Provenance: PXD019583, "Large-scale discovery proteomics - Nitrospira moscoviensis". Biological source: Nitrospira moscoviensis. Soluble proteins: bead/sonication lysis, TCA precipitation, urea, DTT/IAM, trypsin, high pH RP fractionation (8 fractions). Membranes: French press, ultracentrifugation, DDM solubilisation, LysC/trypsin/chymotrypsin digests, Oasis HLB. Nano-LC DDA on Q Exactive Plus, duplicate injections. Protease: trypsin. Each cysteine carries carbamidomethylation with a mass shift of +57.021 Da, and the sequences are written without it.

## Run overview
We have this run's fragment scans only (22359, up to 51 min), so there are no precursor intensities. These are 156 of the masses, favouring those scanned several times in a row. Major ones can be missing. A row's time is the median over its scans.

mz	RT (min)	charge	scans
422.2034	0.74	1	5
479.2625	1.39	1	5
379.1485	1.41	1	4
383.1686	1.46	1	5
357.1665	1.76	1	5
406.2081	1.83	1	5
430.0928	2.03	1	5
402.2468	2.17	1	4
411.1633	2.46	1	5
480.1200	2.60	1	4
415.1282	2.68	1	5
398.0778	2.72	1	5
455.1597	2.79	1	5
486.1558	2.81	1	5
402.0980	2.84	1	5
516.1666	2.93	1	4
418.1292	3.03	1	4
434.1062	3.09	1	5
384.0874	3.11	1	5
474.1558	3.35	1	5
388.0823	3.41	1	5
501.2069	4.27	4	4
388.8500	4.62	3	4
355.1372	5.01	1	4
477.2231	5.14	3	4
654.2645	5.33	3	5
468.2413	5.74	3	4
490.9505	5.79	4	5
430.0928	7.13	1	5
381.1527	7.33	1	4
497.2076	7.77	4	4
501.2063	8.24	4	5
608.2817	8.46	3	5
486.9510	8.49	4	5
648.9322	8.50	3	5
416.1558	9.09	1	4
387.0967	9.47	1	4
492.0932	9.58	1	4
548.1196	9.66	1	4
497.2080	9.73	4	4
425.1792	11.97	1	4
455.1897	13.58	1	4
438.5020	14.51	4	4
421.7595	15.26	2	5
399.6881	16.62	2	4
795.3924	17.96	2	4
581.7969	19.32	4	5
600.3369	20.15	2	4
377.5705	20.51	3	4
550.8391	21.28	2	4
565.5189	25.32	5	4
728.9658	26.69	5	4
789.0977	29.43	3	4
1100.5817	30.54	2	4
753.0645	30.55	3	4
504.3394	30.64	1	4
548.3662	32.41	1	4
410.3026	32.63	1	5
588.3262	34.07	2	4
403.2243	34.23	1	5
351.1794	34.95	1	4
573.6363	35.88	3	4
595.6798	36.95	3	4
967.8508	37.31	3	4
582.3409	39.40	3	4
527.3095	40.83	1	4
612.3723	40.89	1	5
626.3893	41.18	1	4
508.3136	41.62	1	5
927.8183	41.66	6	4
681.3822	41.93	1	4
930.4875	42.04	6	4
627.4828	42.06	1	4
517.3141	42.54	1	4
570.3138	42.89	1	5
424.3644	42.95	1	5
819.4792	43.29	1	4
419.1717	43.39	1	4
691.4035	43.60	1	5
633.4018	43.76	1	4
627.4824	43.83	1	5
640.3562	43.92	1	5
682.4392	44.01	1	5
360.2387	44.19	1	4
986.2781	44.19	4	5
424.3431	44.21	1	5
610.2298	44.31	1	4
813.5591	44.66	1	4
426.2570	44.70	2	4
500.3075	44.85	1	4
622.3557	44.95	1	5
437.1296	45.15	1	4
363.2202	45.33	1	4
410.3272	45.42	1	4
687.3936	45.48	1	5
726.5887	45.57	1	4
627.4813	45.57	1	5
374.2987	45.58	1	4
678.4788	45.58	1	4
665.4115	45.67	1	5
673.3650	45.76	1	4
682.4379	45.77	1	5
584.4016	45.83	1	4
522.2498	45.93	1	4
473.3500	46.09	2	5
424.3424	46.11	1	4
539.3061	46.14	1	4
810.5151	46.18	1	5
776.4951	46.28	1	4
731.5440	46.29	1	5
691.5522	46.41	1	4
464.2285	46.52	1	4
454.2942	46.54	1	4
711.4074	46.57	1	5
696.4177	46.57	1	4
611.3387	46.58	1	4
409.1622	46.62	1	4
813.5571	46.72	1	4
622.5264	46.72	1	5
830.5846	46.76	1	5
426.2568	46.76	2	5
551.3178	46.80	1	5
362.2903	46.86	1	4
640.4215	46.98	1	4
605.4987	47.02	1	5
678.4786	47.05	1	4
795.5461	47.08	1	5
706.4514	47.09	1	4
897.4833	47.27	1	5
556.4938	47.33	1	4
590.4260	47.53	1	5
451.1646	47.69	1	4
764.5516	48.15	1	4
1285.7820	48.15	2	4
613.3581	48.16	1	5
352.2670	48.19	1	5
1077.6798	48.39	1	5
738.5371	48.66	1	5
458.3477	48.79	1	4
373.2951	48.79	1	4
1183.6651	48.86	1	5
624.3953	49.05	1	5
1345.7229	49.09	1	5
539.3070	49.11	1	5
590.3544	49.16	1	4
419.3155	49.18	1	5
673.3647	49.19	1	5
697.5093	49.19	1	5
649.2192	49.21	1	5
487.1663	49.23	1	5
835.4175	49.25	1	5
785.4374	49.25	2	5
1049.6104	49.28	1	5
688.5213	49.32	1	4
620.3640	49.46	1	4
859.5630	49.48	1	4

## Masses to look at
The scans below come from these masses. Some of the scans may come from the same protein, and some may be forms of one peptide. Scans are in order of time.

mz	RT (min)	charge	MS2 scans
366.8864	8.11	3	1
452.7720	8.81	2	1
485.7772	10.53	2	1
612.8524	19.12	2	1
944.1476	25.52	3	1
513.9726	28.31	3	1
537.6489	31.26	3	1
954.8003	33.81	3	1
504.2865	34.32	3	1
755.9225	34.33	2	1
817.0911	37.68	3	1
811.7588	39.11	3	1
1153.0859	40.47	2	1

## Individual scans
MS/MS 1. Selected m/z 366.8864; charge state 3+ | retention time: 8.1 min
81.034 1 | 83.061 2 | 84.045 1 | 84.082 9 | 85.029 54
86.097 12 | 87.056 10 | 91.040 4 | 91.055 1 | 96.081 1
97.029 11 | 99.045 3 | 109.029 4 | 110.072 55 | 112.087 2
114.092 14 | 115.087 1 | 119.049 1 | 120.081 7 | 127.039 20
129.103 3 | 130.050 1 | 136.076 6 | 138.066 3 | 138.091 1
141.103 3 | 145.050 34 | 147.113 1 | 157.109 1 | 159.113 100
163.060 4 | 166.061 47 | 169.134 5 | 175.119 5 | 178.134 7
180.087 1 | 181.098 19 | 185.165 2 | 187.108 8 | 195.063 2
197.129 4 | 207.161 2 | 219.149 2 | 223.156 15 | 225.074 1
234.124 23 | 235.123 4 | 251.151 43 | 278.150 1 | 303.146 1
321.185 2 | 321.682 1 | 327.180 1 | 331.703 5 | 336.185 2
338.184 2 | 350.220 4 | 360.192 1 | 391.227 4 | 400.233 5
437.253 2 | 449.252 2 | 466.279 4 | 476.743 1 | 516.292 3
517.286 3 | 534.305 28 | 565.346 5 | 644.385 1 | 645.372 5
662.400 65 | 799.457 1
First choice: SVIHPVYRK
Probability correct: 99%
Close rivals: -
From: Small ribosomal subunit protein uS17 (rpsQ, A0A0K2G9L5)
Peak labels: a2 = 159.11 | y5 = 662.40 | immonium H = 110.07 | internal-IH = 251.15 | b5 = 534.31 | internal-IH-28 = 223.16 | immonium L/I = 86.10 | immonium K-17 = 84.08 | b2 = 187.11 | immonium Y = 136.08 | y5-17 = 645.37 | y6^2 = 400.23 | internal-PV-28 = 169.13 | y4 = 565.35 | y5^2 = 331.70 | y3 = 466.28 | internal-PV = 197.13 | internal-VIH = 350.22 | y1-18 = 129.10 | b5-18 = 516.29 | immonium R-17 = 112.09 | y3-17 = 449.25 | b4 = 437.25 | y6 = 799.46 | y1 = 147.11 | internal-PVY = 360.19

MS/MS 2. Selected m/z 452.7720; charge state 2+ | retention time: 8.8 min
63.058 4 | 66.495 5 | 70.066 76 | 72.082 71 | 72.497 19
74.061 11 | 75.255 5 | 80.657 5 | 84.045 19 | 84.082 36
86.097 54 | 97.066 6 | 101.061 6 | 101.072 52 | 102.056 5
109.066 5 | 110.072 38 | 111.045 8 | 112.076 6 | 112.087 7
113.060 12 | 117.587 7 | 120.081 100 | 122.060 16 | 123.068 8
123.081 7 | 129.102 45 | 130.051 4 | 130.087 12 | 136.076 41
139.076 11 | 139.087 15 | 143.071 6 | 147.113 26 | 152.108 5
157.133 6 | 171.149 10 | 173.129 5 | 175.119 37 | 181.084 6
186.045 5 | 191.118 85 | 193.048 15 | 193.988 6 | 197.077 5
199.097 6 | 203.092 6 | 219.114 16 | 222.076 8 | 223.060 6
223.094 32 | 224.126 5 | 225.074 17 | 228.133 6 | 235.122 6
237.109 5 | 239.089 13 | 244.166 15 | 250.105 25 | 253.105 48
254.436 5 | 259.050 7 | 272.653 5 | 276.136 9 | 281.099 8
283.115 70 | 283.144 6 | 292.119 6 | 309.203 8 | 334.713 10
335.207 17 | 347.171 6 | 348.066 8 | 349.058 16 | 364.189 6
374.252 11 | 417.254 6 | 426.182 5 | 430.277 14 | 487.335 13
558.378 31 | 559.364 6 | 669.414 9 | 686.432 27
First choice: AFQALARK
Probability correct: 99%
Close rivals: -
From: Outer membrane lipoprotein BamD-like domain-containing protein (NITMOv2_2231, A0A0K2GDF4)
Peak labels: immonium F = 120.08 | a2 = 191.12 | immonium L/I = 86.10 | immonium Q = 101.07 | y1-18 = 129.10 | immonium K-17 = 84.08 | y5 = 558.38 | y6 = 686.43 | y1 = 147.11 | immonium Q-17 = 84.05 | y6-17^2 = 335.21 | b2 = 219.11 | y4 = 487.34 | y1-17 = 130.09 | y3 = 374.25 | y6-17 = 669.41 | immonium R-17 = 112.09 | b3 = 347.17 | y7^2 = 417.25

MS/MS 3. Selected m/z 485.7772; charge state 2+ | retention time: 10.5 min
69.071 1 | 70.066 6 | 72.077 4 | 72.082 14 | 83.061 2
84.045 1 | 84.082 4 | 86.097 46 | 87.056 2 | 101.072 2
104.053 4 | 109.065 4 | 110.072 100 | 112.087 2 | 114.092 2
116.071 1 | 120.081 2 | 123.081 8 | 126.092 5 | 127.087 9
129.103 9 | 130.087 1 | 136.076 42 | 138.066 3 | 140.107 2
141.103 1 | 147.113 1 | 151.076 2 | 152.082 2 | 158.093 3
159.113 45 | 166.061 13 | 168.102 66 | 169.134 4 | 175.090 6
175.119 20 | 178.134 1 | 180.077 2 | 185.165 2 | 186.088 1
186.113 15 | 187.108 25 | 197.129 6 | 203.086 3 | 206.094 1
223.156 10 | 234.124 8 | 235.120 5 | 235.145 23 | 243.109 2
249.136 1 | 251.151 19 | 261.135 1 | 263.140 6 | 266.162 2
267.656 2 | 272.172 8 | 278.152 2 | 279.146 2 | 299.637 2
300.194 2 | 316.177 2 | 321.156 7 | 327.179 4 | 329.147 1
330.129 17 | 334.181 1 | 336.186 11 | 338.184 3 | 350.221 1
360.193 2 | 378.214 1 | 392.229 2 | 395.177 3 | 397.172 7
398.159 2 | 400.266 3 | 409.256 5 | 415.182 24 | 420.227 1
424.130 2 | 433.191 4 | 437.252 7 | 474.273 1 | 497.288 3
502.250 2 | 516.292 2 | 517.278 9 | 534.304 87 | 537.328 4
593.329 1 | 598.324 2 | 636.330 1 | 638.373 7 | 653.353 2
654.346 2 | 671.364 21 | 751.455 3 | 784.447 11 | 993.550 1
Compared with scan 1, this peptide measures about 128.10 Da lighter. Recurring here: scan 1's b2, b4 and b5. Moved by the same mass, divided by the ion's charge: scan 1's y3 to 338.18 (y2 here), y6 to 671.36 (y5 here), y6^2 to 336.19 (y5^2 here).
First choice: SVIHPVYR
Probability correct: 99%
Close rivals: -
From: Small ribosomal subunit protein uS17 (rpsQ, A0A0K2G9L5)
Peak labels: immonium H = 110.07 | b5 = 534.30 | immonium L/I = 86.10 | a2 = 159.11 | immonium Y = 136.08 | b2 = 187.11 | y5 = 671.36 | y1 = 175.12 | internal-IH = 251.15 | immonium V = 72.08 | y6 = 784.45 | y5^2 = 336.19 | internal-IH-28 = 223.16 | y4-17 = 517.28 | b4 = 437.25 | y2-17 = 321.16 | internal-PV = 197.13 | immonium P = 70.07 | internal-HP = 235.12 | a4 = 409.26 | internal-PV-28 = 169.13 | y2 = 338.18 | y1-17 = 158.09 | internal-PVY = 360.19 | immonium R-17 = 112.09 | b5-18 = 516.29 | b5^2 = 267.66 | b3 = 300.19 | internal-VIH = 350.22 | y3-17 = 420.23
Probable co-eluting peptide: YVAMGGQITHKPR, 3+, precursor 486.60. Ions: b2 = 263.14 | y2 = 272.17 | y3 = 400.27 | y4 = 537.33 | y5 = 638.37 | y6 = 751.46

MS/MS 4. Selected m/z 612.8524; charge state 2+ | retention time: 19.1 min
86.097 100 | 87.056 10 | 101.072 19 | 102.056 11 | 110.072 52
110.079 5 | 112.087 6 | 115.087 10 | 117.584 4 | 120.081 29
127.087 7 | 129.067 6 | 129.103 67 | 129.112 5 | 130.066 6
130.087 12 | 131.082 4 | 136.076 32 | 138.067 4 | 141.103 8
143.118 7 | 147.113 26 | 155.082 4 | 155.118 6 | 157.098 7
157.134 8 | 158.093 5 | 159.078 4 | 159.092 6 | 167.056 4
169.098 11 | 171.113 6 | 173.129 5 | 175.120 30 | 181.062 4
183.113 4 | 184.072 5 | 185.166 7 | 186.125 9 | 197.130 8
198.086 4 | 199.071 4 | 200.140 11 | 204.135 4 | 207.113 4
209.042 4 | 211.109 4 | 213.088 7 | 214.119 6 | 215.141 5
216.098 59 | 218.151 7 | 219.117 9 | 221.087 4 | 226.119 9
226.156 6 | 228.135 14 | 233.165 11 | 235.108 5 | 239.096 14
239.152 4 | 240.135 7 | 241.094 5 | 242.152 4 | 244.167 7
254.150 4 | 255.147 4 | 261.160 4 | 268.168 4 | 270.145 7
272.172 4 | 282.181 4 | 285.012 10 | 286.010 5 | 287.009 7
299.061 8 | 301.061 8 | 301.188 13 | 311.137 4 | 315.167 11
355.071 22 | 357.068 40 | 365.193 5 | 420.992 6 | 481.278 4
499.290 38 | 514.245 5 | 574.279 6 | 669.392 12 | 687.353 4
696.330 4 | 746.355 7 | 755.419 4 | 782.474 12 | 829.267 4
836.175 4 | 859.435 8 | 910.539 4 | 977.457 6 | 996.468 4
First choice: TNVQLAVPTGPK
Probability correct: 99%
Close rivals: -
From: Diaminopimelate epimerase (dapF, A0A0K2G7Y1)
Peak labels: immonium L/I = 86.10 | y1-18 = 129.10 | b2 = 216.10 | y5 = 499.29 | y1 = 147.11 | immonium Q = 101.07 | y3 = 301.19 | y7 = 669.39 | y8 = 782.47 | y1-17 = 130.09 | b3 = 315.17 | immonium N = 87.06 | y2 = 244.17 | y2-18 = 226.16 | y9 = 910.54 | y5-18 = 481.28 | b2-17 = 199.07 | b2-18 = 198.09 | internal-AVP = 268.17

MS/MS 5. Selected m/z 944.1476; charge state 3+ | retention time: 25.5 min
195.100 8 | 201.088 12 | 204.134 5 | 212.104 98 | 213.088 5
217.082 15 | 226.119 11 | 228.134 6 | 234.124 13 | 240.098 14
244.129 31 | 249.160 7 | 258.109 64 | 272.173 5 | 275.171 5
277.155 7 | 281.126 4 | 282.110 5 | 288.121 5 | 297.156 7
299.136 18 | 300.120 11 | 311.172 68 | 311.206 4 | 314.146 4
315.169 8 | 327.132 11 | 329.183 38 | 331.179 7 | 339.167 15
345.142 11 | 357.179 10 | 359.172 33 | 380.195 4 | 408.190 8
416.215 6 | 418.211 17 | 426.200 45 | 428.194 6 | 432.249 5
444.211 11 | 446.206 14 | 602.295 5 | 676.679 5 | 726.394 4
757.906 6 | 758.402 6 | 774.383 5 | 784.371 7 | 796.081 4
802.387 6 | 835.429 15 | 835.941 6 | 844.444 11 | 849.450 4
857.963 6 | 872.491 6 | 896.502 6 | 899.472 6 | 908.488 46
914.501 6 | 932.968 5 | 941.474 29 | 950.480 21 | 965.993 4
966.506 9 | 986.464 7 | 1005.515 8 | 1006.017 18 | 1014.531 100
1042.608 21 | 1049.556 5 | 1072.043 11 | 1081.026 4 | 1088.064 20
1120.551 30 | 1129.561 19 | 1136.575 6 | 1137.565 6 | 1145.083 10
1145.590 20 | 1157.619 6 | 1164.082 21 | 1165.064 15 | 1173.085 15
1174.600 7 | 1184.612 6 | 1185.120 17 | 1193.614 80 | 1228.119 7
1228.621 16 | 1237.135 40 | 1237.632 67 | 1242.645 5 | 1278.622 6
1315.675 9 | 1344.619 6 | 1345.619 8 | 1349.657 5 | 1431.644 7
First choice: none found

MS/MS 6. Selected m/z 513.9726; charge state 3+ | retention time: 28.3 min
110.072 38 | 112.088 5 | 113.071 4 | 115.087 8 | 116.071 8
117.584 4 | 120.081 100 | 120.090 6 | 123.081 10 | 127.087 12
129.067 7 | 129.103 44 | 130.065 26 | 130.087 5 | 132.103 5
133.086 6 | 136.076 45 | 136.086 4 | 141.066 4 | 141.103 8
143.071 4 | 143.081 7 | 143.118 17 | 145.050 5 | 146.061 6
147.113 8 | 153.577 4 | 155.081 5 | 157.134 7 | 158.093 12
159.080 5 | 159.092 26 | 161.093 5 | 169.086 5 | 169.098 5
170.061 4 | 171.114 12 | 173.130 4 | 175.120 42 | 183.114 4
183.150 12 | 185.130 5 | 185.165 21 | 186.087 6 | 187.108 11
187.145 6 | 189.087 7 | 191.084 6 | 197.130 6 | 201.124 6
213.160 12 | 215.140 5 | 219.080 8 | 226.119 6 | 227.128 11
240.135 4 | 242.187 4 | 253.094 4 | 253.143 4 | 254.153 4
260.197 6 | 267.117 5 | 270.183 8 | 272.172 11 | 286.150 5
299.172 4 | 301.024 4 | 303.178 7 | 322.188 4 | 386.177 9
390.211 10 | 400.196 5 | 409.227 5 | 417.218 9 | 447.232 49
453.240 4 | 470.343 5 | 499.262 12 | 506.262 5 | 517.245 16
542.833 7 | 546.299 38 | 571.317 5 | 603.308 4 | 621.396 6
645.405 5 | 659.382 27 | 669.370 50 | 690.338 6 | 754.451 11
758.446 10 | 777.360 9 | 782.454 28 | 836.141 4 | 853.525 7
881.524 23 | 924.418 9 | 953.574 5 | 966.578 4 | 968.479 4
First choice: RGGDLIGIVLVGSGAR
Probability correct: 99%
Close rivals: -
From: Polymerase nucleotidyl transferase domain-containing protein (NITMOv2_1696, A0A0K2GAX1)
Peak labels: b7 = 669.37 | y5 = 447.23 | y1 = 175.12 | y6 = 546.30 | b8 = 782.45 | y7 = 659.38 | b9 = 881.52 | y1-17 = 158.09 | b5 = 499.26 | y8 = 758.45 | y4 = 390.21 | b4 = 386.18 | internal-GIV = 270.18 | y3 = 303.18 | y9-18 = 853.53 | immonium R-17 = 112.09 | y3-17 = 286.15 | b3-18 = 253.14

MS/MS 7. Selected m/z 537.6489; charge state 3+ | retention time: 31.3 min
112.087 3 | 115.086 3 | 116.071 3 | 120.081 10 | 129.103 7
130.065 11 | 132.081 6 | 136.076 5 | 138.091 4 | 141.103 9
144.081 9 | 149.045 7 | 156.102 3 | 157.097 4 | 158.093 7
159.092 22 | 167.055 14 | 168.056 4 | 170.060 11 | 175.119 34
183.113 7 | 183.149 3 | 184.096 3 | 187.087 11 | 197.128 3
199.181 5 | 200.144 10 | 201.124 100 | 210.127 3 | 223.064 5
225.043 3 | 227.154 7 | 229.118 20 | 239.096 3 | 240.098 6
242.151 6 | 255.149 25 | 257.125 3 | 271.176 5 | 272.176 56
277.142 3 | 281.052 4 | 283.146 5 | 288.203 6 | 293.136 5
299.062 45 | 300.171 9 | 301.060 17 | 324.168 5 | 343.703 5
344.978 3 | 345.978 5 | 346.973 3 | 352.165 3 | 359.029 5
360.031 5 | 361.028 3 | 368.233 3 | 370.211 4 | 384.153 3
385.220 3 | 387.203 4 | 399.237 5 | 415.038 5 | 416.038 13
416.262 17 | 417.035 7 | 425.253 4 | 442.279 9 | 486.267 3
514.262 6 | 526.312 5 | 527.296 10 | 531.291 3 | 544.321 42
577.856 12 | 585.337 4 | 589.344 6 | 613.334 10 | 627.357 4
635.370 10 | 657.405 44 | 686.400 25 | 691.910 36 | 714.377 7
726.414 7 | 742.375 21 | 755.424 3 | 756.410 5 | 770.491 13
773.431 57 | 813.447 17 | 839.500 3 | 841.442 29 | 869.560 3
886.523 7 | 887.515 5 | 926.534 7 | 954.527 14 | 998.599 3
First choice: DLLDREVILQQLR
Probability correct: 99%
Close rivals: -
From: Outer membrane lipoprotein BamD-like domain-containing protein (NITMOv2_2231, A0A0K2GDF4)
Peak labels: a2 = 201.12 | y5 = 657.41 | y4 = 544.32 | y11^2 = 691.91 | y1 = 175.12 | b7 = 841.44 | b6 = 742.38 | b2 = 229.12 | y3 = 416.26 | a7 = 813.45 | b8 = 954.53 | y6 = 770.49 | y9^2 = 577.86 | b5 = 613.33 | y4-17 = 527.30 | y10^2 = 635.37 | y1-17 = 158.09 | a6 = 714.38 | a8 = 926.53 | y2 = 288.20 | internal-LQ = 242.15 | internal-LDRE = 514.26 | y2-17 = 271.18 | y3-17 = 399.24 | y4-18 = 526.31 | a5 = 585.34 | internal-LQQ = 370.21 | y8 = 998.60 | internal-LDR = 385.22 | y7 = 869.56 | immonium R-17 = 112.09 | internal-QQ = 257.13
Probable co-eluting peptide: WISPFGPLR, 2+, precursor 536.80. Ions: b2 = 300.17 | b3 = 387.20 | y4 = 442.28 | y5 = 589.34 | y6 = 686.40 | y7 = 773.43

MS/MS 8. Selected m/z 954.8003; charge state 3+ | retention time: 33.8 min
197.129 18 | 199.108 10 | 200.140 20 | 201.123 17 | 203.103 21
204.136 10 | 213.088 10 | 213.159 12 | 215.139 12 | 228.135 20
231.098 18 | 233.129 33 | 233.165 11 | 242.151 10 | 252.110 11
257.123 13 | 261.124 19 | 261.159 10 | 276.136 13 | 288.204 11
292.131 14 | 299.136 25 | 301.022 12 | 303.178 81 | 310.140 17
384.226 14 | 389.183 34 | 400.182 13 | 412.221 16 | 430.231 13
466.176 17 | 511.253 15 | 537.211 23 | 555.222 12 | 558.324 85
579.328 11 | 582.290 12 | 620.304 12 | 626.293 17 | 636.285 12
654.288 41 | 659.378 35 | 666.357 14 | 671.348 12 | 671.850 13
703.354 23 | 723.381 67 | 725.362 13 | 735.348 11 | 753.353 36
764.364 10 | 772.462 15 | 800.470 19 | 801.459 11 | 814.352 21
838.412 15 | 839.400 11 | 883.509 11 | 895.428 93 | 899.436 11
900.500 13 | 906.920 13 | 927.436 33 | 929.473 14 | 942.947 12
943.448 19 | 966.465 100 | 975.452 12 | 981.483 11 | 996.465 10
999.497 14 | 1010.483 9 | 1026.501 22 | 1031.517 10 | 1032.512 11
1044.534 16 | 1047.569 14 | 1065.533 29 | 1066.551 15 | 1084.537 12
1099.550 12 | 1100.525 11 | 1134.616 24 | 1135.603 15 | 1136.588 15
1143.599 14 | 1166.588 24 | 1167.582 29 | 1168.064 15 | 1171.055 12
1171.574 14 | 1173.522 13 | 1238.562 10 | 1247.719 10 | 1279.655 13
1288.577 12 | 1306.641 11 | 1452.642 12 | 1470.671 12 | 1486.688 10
First choice: GHGLGNDYIVM[Oxidation]DPTELSFQLTPSNIK
Probability correct: 90%
Close rivals: -
From: Diaminopimelate epimerase (dapF, A0A0K2G7Y1)
Peak labels: y5 = 558.32 | y6 = 659.38 | b9 = 927.44 | y10 = 1134.62 | b10 = 1026.50 | b8 = 814.35 | y7 = 772.46 | y9 = 1047.57 | b11 = 1173.52 | y8 = 900.50 | b12 = 1288.58 | a9 = 899.44 | b3 = 252.11 | y11 = 1247.72 | b14 = 1486.69

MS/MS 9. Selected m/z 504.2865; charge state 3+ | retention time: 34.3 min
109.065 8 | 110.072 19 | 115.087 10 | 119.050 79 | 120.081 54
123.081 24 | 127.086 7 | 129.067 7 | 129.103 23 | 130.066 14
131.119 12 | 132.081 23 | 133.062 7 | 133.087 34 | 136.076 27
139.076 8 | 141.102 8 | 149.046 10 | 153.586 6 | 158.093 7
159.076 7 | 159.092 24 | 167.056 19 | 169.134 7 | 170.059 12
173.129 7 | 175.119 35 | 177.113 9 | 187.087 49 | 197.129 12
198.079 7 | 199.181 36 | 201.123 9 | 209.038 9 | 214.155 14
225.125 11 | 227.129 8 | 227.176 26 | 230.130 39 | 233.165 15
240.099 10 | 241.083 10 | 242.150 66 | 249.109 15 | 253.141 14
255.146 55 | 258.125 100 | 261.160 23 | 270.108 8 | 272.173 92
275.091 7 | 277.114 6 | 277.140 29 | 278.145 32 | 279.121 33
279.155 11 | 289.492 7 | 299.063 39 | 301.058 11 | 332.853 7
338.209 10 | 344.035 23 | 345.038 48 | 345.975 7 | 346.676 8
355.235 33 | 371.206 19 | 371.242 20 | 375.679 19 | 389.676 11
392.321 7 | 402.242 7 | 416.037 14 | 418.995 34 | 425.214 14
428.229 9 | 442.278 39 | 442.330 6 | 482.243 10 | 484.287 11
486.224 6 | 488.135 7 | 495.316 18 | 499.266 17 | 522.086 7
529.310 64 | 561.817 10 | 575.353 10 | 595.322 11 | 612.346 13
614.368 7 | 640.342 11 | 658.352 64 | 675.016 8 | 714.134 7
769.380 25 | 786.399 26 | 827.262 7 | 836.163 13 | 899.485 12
First choice: AWIQLLQESAVPR
Probability correct: 99%
Close rivals: -
From: Outer membrane lipoprotein BamD-like domain-containing protein (NITMOv2_2231, A0A0K2GDF4)
Peak labels: b2 = 258.13 | y2 = 272.17 | y5 = 529.31 | y6 = 658.35 | y2-17 = 255.15 | y4 = 442.28 | a2 = 230.13 | y1 = 175.12 | internal-IQL = 355.24 | y7 = 786.40 | y7-17 = 769.38 | immonium W = 159.09 | y3 = 371.24 | b3 = 371.21 | b4 = 499.27 | b5 = 612.35 | y8 = 899.49 | y6-18 = 640.34 | b5-17 = 595.32 | y10-18^2 = 561.82 | b4-17 = 482.24 | internal-WIQ = 428.23 | y1-17 = 158.09

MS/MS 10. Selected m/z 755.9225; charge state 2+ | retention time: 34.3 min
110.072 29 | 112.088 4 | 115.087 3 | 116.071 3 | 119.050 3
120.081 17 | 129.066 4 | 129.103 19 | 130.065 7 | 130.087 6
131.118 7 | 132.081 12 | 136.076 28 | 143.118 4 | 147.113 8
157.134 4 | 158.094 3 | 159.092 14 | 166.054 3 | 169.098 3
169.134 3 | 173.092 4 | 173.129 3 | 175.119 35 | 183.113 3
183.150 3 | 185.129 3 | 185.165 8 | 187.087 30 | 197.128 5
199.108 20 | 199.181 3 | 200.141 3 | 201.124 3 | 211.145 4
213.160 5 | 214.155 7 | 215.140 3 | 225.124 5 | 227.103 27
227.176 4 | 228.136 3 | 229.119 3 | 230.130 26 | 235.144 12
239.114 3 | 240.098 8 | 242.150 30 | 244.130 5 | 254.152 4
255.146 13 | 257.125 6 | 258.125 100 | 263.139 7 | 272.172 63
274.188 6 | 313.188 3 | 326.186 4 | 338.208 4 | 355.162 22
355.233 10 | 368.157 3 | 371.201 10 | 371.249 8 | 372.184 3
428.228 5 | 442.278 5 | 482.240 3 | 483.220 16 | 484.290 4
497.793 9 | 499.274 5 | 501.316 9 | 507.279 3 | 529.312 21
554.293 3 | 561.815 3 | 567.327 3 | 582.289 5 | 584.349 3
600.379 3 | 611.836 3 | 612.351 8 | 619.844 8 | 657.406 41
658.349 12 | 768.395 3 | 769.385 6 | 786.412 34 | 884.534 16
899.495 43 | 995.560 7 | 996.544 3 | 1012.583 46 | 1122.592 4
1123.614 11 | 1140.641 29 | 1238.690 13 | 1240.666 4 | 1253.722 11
Same neutral mass as scan 9, in a different charge state and at about the same time. The peaks in common include scan 9's b5, y1, y2, y4, y5, y6, y7 and y8.
First choice: AWIQLLQESAVPR
Probability correct: 99%
Close rivals: -
From: Outer membrane lipoprotein BamD-like domain-containing protein (NITMOv2_2231, A0A0K2GDF4)
Peak labels: b2 = 258.13 | y2 = 272.17 | y9 = 1012.58 | y8 = 899.50 | y1 = 175.12 | y7 = 786.41 | internal-IQ = 242.15 | y10 = 1140.64 | a2 = 230.13 | y5 = 529.31 | immonium W = 159.09 | y2-17 = 255.15 | y6 = 658.35 | y11 = 1253.72 | y10-17 = 1123.61 | internal-IQL = 355.23 | y9-18^2 = 497.79 | b5 = 612.35 | y9-17 = 995.56 | internal-IQ-28 = 214.16 | y7-17 = 769.39 | internal-VP = 197.13 | y4 = 442.28 | internal-WIQ = 428.23 | immonium R-17 = 112.09 | internal-LL = 227.18 | b10-18 = 1122.59 | b4-17 = 482.24 | internal-VP-28 = 169.13 | y7-18 = 768.40 | internal-LL-28 = 199.18 | y10-18^2 = 561.82 | y1-17 = 158.09

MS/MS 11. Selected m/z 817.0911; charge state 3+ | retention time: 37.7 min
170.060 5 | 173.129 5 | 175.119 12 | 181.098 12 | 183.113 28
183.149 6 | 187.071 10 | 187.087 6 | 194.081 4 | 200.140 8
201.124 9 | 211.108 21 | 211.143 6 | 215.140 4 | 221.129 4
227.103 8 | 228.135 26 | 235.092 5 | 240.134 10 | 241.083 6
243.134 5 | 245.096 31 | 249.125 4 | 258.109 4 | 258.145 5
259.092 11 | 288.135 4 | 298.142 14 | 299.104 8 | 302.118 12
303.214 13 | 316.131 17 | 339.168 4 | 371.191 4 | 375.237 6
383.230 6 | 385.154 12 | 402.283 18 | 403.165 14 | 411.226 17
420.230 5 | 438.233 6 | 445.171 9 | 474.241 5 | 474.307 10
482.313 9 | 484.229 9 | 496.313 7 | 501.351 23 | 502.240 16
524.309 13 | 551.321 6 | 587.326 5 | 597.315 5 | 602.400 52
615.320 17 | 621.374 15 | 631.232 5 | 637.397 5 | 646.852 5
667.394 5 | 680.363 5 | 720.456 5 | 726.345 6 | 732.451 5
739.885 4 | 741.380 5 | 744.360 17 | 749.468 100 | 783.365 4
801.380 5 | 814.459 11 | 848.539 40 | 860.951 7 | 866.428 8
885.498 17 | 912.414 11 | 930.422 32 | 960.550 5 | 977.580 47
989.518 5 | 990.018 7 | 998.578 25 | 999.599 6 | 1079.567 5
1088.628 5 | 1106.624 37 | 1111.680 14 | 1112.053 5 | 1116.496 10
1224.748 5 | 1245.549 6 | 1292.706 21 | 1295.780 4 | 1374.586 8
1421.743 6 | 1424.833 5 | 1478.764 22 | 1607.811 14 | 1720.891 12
First choice: LNPM[Oxidation]GTVLEGEWEEVFTVVRK
Probability correct: 99%
Close rivals: -
From: Thiamine-binding protein domain-containing protein (NITMOv2_1746, A0A0K2GB19)
Peak labels: y6 = 749.47 | y5 = 602.40 | y8 = 977.58 | y7 = 848.54 | y9 = 1106.62 | internal-PM[Oxidation] = 245.10 | internal-TV-18 = 183.11 | b2 = 228.14 | y4 = 501.35 | y12 = 1478.76 | y10 = 1292.71 | b2-17 = 211.11 | y3 = 402.28 | internal-EW = 316.13 | internal-PM[Oxidation]GTVL = 615.32 | internal-PM[Oxidation]GT = 403.17 | y13 = 1607.81 | y2 = 303.21 | internal-PM[Oxidation]G = 302.12 | y14 = 1720.89 | internal-EE = 259.09 | internal-EG = 187.07 | internal-GTV-18 = 240.13 | internal-TV = 201.12 | internal-EWE = 445.17 | a2 = 200.14 | y14^2 = 860.95 | y17^2 13C = 990.02 | y6^2 = 375.24 | internal-EE-18 = 241.08 | y11 = 1421.74 | internal-LE = 243.13 | y17^2 = 989.52 | internal-TV-28 = 173.13 | y19^3 = 741.38 | y10^2 = 646.85 | y8-17 = 960.55 | internal-GTV = 258.15 | internal-LE-28 = 215.14 | internal-FT = 249.13 | internal-EW-28 = 288.14 | y12^2 = 739.89 | internal-FT-28 = 221.13
Probable co-eluting peptide: IPEALILAFNAPPIR, 2+, precursor 817.99. Ions: y1 = 175.12 | b2 = 211.14 | b4 = 411.23 | b5 = 524.31 | b6 = 637.40 | y6 = 667.39 | y7 = 814.46 | y8 = 885.50 | y9 = 998.58 | y11 = 1224.75 | y12 = 1295.78 | y13 = 1424.83

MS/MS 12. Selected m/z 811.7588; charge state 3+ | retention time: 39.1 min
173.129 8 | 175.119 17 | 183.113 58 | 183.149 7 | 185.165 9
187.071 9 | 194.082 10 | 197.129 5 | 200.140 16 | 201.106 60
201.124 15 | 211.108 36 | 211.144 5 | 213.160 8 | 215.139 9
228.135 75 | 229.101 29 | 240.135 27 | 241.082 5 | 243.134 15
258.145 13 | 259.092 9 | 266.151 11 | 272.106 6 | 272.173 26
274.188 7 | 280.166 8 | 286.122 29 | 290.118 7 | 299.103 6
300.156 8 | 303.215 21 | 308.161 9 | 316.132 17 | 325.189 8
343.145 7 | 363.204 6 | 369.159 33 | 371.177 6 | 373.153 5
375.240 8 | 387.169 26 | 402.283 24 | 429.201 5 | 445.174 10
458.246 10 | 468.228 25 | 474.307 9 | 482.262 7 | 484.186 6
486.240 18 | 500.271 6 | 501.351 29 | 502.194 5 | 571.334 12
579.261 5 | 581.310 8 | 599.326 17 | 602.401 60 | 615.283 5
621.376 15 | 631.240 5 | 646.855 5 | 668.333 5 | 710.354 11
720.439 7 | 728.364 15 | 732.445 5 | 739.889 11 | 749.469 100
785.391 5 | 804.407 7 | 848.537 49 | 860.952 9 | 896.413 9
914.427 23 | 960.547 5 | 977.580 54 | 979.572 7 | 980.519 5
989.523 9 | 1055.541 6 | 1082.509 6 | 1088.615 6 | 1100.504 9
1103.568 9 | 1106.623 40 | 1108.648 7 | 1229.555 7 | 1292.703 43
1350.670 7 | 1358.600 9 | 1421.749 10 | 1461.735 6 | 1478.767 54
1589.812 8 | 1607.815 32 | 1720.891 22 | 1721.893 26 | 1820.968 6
Compared with scan 11, this peptide measures about 16.00 Da lighter. Shared peaks include scan 11's y10^2, y11, y12, y12^2, y13, y14, y14^2 and y17^2.
First choice: LNPMGTVLEGEWEEVFTVVRK
Probability correct: 99%
Close rivals: -
From: Thiamine-binding protein domain-containing protein (NITMOv2_1746, A0A0K2GB19)
Peak labels: y6 = 749.47 | b2 = 228.14 | internal-PM-28 = 201.11 | y5 = 602.40 | internal-TV-18 = 183.11 | y8 = 977.58 | y12 = 1478.77 | y7 = 848.54 | y10 = 1292.70 | y9 = 1106.62 | b2-17 = 211.11 | y13 = 1607.82 | internal-PM = 229.10 | y4 = 501.35 | internal-PMG = 286.12 | internal-GTV-18 = 240.14 | y14 13C = 1721.89 | internal-PMGT = 387.17 | y3 = 402.28 | y14 = 1720.89 | y2 = 303.22 | internal-PMGTV = 486.24 | internal-PMGTVL = 599.33 | internal-EW = 316.13 | a2 = 200.14 | internal-LE = 243.13 | internal-TV = 201.12 | internal-GTV = 258.15 | y12^2 = 739.89 | internal-EWE = 445.17 | y11 = 1421.75 | internal-LE-28 = 215.14 | y17^2 = 989.52 | internal-EE = 259.09 | b3-17 = 308.16 | y19^2 = 1103.57 | y14^2 = 860.95 | internal-EG = 187.07 | internal-VL-28 = 185.17 | internal-TV-28 = 173.13 | internal-VL = 213.16 | b3 = 325.19 | y6^2 = 375.24 | internal-LEG = 300.16 | y13-18 = 1589.81 | internal-NPM = 343.15 | y13^2 = 804.41 | internal-MGT = 290.12 | internal-MGT-18 = 272.11 | y9-18 = 1088.62 | y12-17 = 1461.74 | y8-17 = 960.55 | internal-EGEW = 502.19 | internal-LEGE = 429.20 | internal-EE-18 = 241.08 | y17-18^2 = 980.52 | internal-GEW = 373.15 | y6-17 = 732.45 | y10^2 = 646.86

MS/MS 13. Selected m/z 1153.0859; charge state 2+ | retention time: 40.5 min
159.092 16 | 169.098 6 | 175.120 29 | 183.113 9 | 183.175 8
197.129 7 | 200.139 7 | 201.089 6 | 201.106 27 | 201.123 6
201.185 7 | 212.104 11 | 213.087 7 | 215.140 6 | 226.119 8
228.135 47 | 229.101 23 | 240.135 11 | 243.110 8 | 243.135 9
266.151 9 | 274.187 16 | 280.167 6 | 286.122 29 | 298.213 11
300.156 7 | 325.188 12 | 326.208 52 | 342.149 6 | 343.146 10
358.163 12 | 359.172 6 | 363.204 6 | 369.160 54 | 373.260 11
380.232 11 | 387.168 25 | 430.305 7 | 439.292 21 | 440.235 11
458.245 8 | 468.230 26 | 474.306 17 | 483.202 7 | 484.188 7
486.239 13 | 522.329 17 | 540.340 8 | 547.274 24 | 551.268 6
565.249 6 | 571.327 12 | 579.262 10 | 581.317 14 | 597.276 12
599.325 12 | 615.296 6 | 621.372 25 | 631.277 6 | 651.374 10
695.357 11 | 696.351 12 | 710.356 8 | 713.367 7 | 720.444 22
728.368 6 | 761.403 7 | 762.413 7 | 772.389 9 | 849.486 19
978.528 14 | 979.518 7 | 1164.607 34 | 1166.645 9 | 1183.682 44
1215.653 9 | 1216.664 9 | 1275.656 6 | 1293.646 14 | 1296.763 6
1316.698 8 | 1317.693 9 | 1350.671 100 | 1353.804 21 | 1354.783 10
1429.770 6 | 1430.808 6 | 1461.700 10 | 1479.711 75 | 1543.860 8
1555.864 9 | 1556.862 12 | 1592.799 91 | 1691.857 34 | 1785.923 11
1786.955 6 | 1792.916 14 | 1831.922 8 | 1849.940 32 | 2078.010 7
Against scan 12, this peptide measures about 128.10 Da lighter. Recurring here: that scan's b2 and b3. Moved by the same mass: that scan's y2 to 175.12 (y1 here), y3 to 274.19 (y2 here), y4 to 373.26 (y3 here), y5 to 474.31 (y4 here), y6 to 621.37 (y5 here).
First choice: LNPMGTVLEGEWEEVFTVVR
Probability correct: 99%
Close rivals: -
From: Thiamine-binding protein domain-containing protein (NITMOv2_1746, A0A0K2GB19)
Peak labels: y11 = 1350.67 | y13 = 1592.80 | y12 = 1479.71 | b2 = 228.14 | y9 = 1164.61 | y14 = 1691.86 | y16 = 1849.94 | y1 = 175.12 | internal-PMG = 286.12 | internal-PM-28 = 201.11 | internal-PMGT = 387.17 | y5 = 621.37 | internal-PM = 229.10 | y6 = 720.44 | y7 = 849.49 | y4 = 474.31 | immonium W = 159.09 | y2 = 274.19 | y15 = 1792.92 | y10 = 1293.65 | y8 = 978.53 | internal-PMGTV = 486.24 | internal-EEV = 358.16 | internal-PMGTVL = 599.33 | b3 = 325.19 | b6-17 = 597.28 | y3 = 373.26 | b7-18 = 695.36 | internal-NP = 212.10 | y12-18 = 1461.70 | internal-NPM = 343.15 | internal-TV-18 = 183.11 | internal-LE = 243.14 | y16-18 = 1831.92 | b7 = 713.37 | internal-LEG = 300.16 | a2 = 200.14 | internal-TV = 201.12 | internal-LE-28 = 215.14

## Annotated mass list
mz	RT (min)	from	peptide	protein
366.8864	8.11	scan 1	SVIHPVYRK	rpsQ
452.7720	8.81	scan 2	AFQALARK	Outer membrane lipoprotein BamD-like domain-containing protein (A0A0K2GDF4)
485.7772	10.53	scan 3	SVIHPVYR	rpsQ
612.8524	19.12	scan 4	TNVQLAVPTGPK	dapF
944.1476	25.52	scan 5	unlabelled	-
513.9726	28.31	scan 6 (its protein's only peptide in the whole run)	RGGDLIGIVLVGSGAR	Polymerase nucleotidyl transferase domain-containing protein (A0A0K2GAX1) (rests on one peptide)
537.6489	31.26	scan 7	DLLDREVILQQLR	Outer membrane lipoprotein BamD-like domain-containing protein (A0A0K2GDF4)
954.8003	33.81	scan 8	GHGLGNDYIVM[Oxidation]DPTELSFQLTPSNIK	dapF
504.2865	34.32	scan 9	AWIQLLQESAVPR	Outer membrane lipoprotein BamD-like domain-containing protein (A0A0K2GDF4)
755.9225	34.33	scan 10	AWIQLLQESAVPR	Outer membrane lipoprotein BamD-like domain-containing protein (A0A0K2GDF4)
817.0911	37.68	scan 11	LNPM[Oxidation]GTVLEGEWEEVFTVVRK	Thiamine-binding protein domain-containing protein (A0A0K2GB19)
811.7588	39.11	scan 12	LNPMGTVLEGEWEEVFTVVRK	Thiamine-binding protein domain-containing protein (A0A0K2GB19)
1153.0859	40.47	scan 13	LNPMGTVLEGEWEEVFTVVR	Thiamine-binding protein domain-containing protein (A0A0K2GB19)

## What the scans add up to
- Scans 1 and 3: 2 peptides of Small ribosomal subunit protein uS17 (rpsQ, A0A0K2G9L5). These scans cover residues 30-38 of its 87 residues.
- Scans 2, 7, 9 and 10: 3 peptides of Outer membrane lipoprotein BamD-like domain-containing protein (NITMOv2_2231, A0A0K2GDF4). These scans cover residues 41-48, 103-115 and 146-158 of its 254 residues.
- Scans 4 and 8: 2 peptides of Diaminopimelate epimerase (dapF, A0A0K2G7Y1). These scans cover residues 8-33 and 198-209 of its 289 residues.
- Scans 11, 12 and 13: 2 peptides of Thiamine-binding protein domain-containing protein (NITMOv2_1746, A0A0K2GB19). These scans cover residues 37-57 of its 102 residues.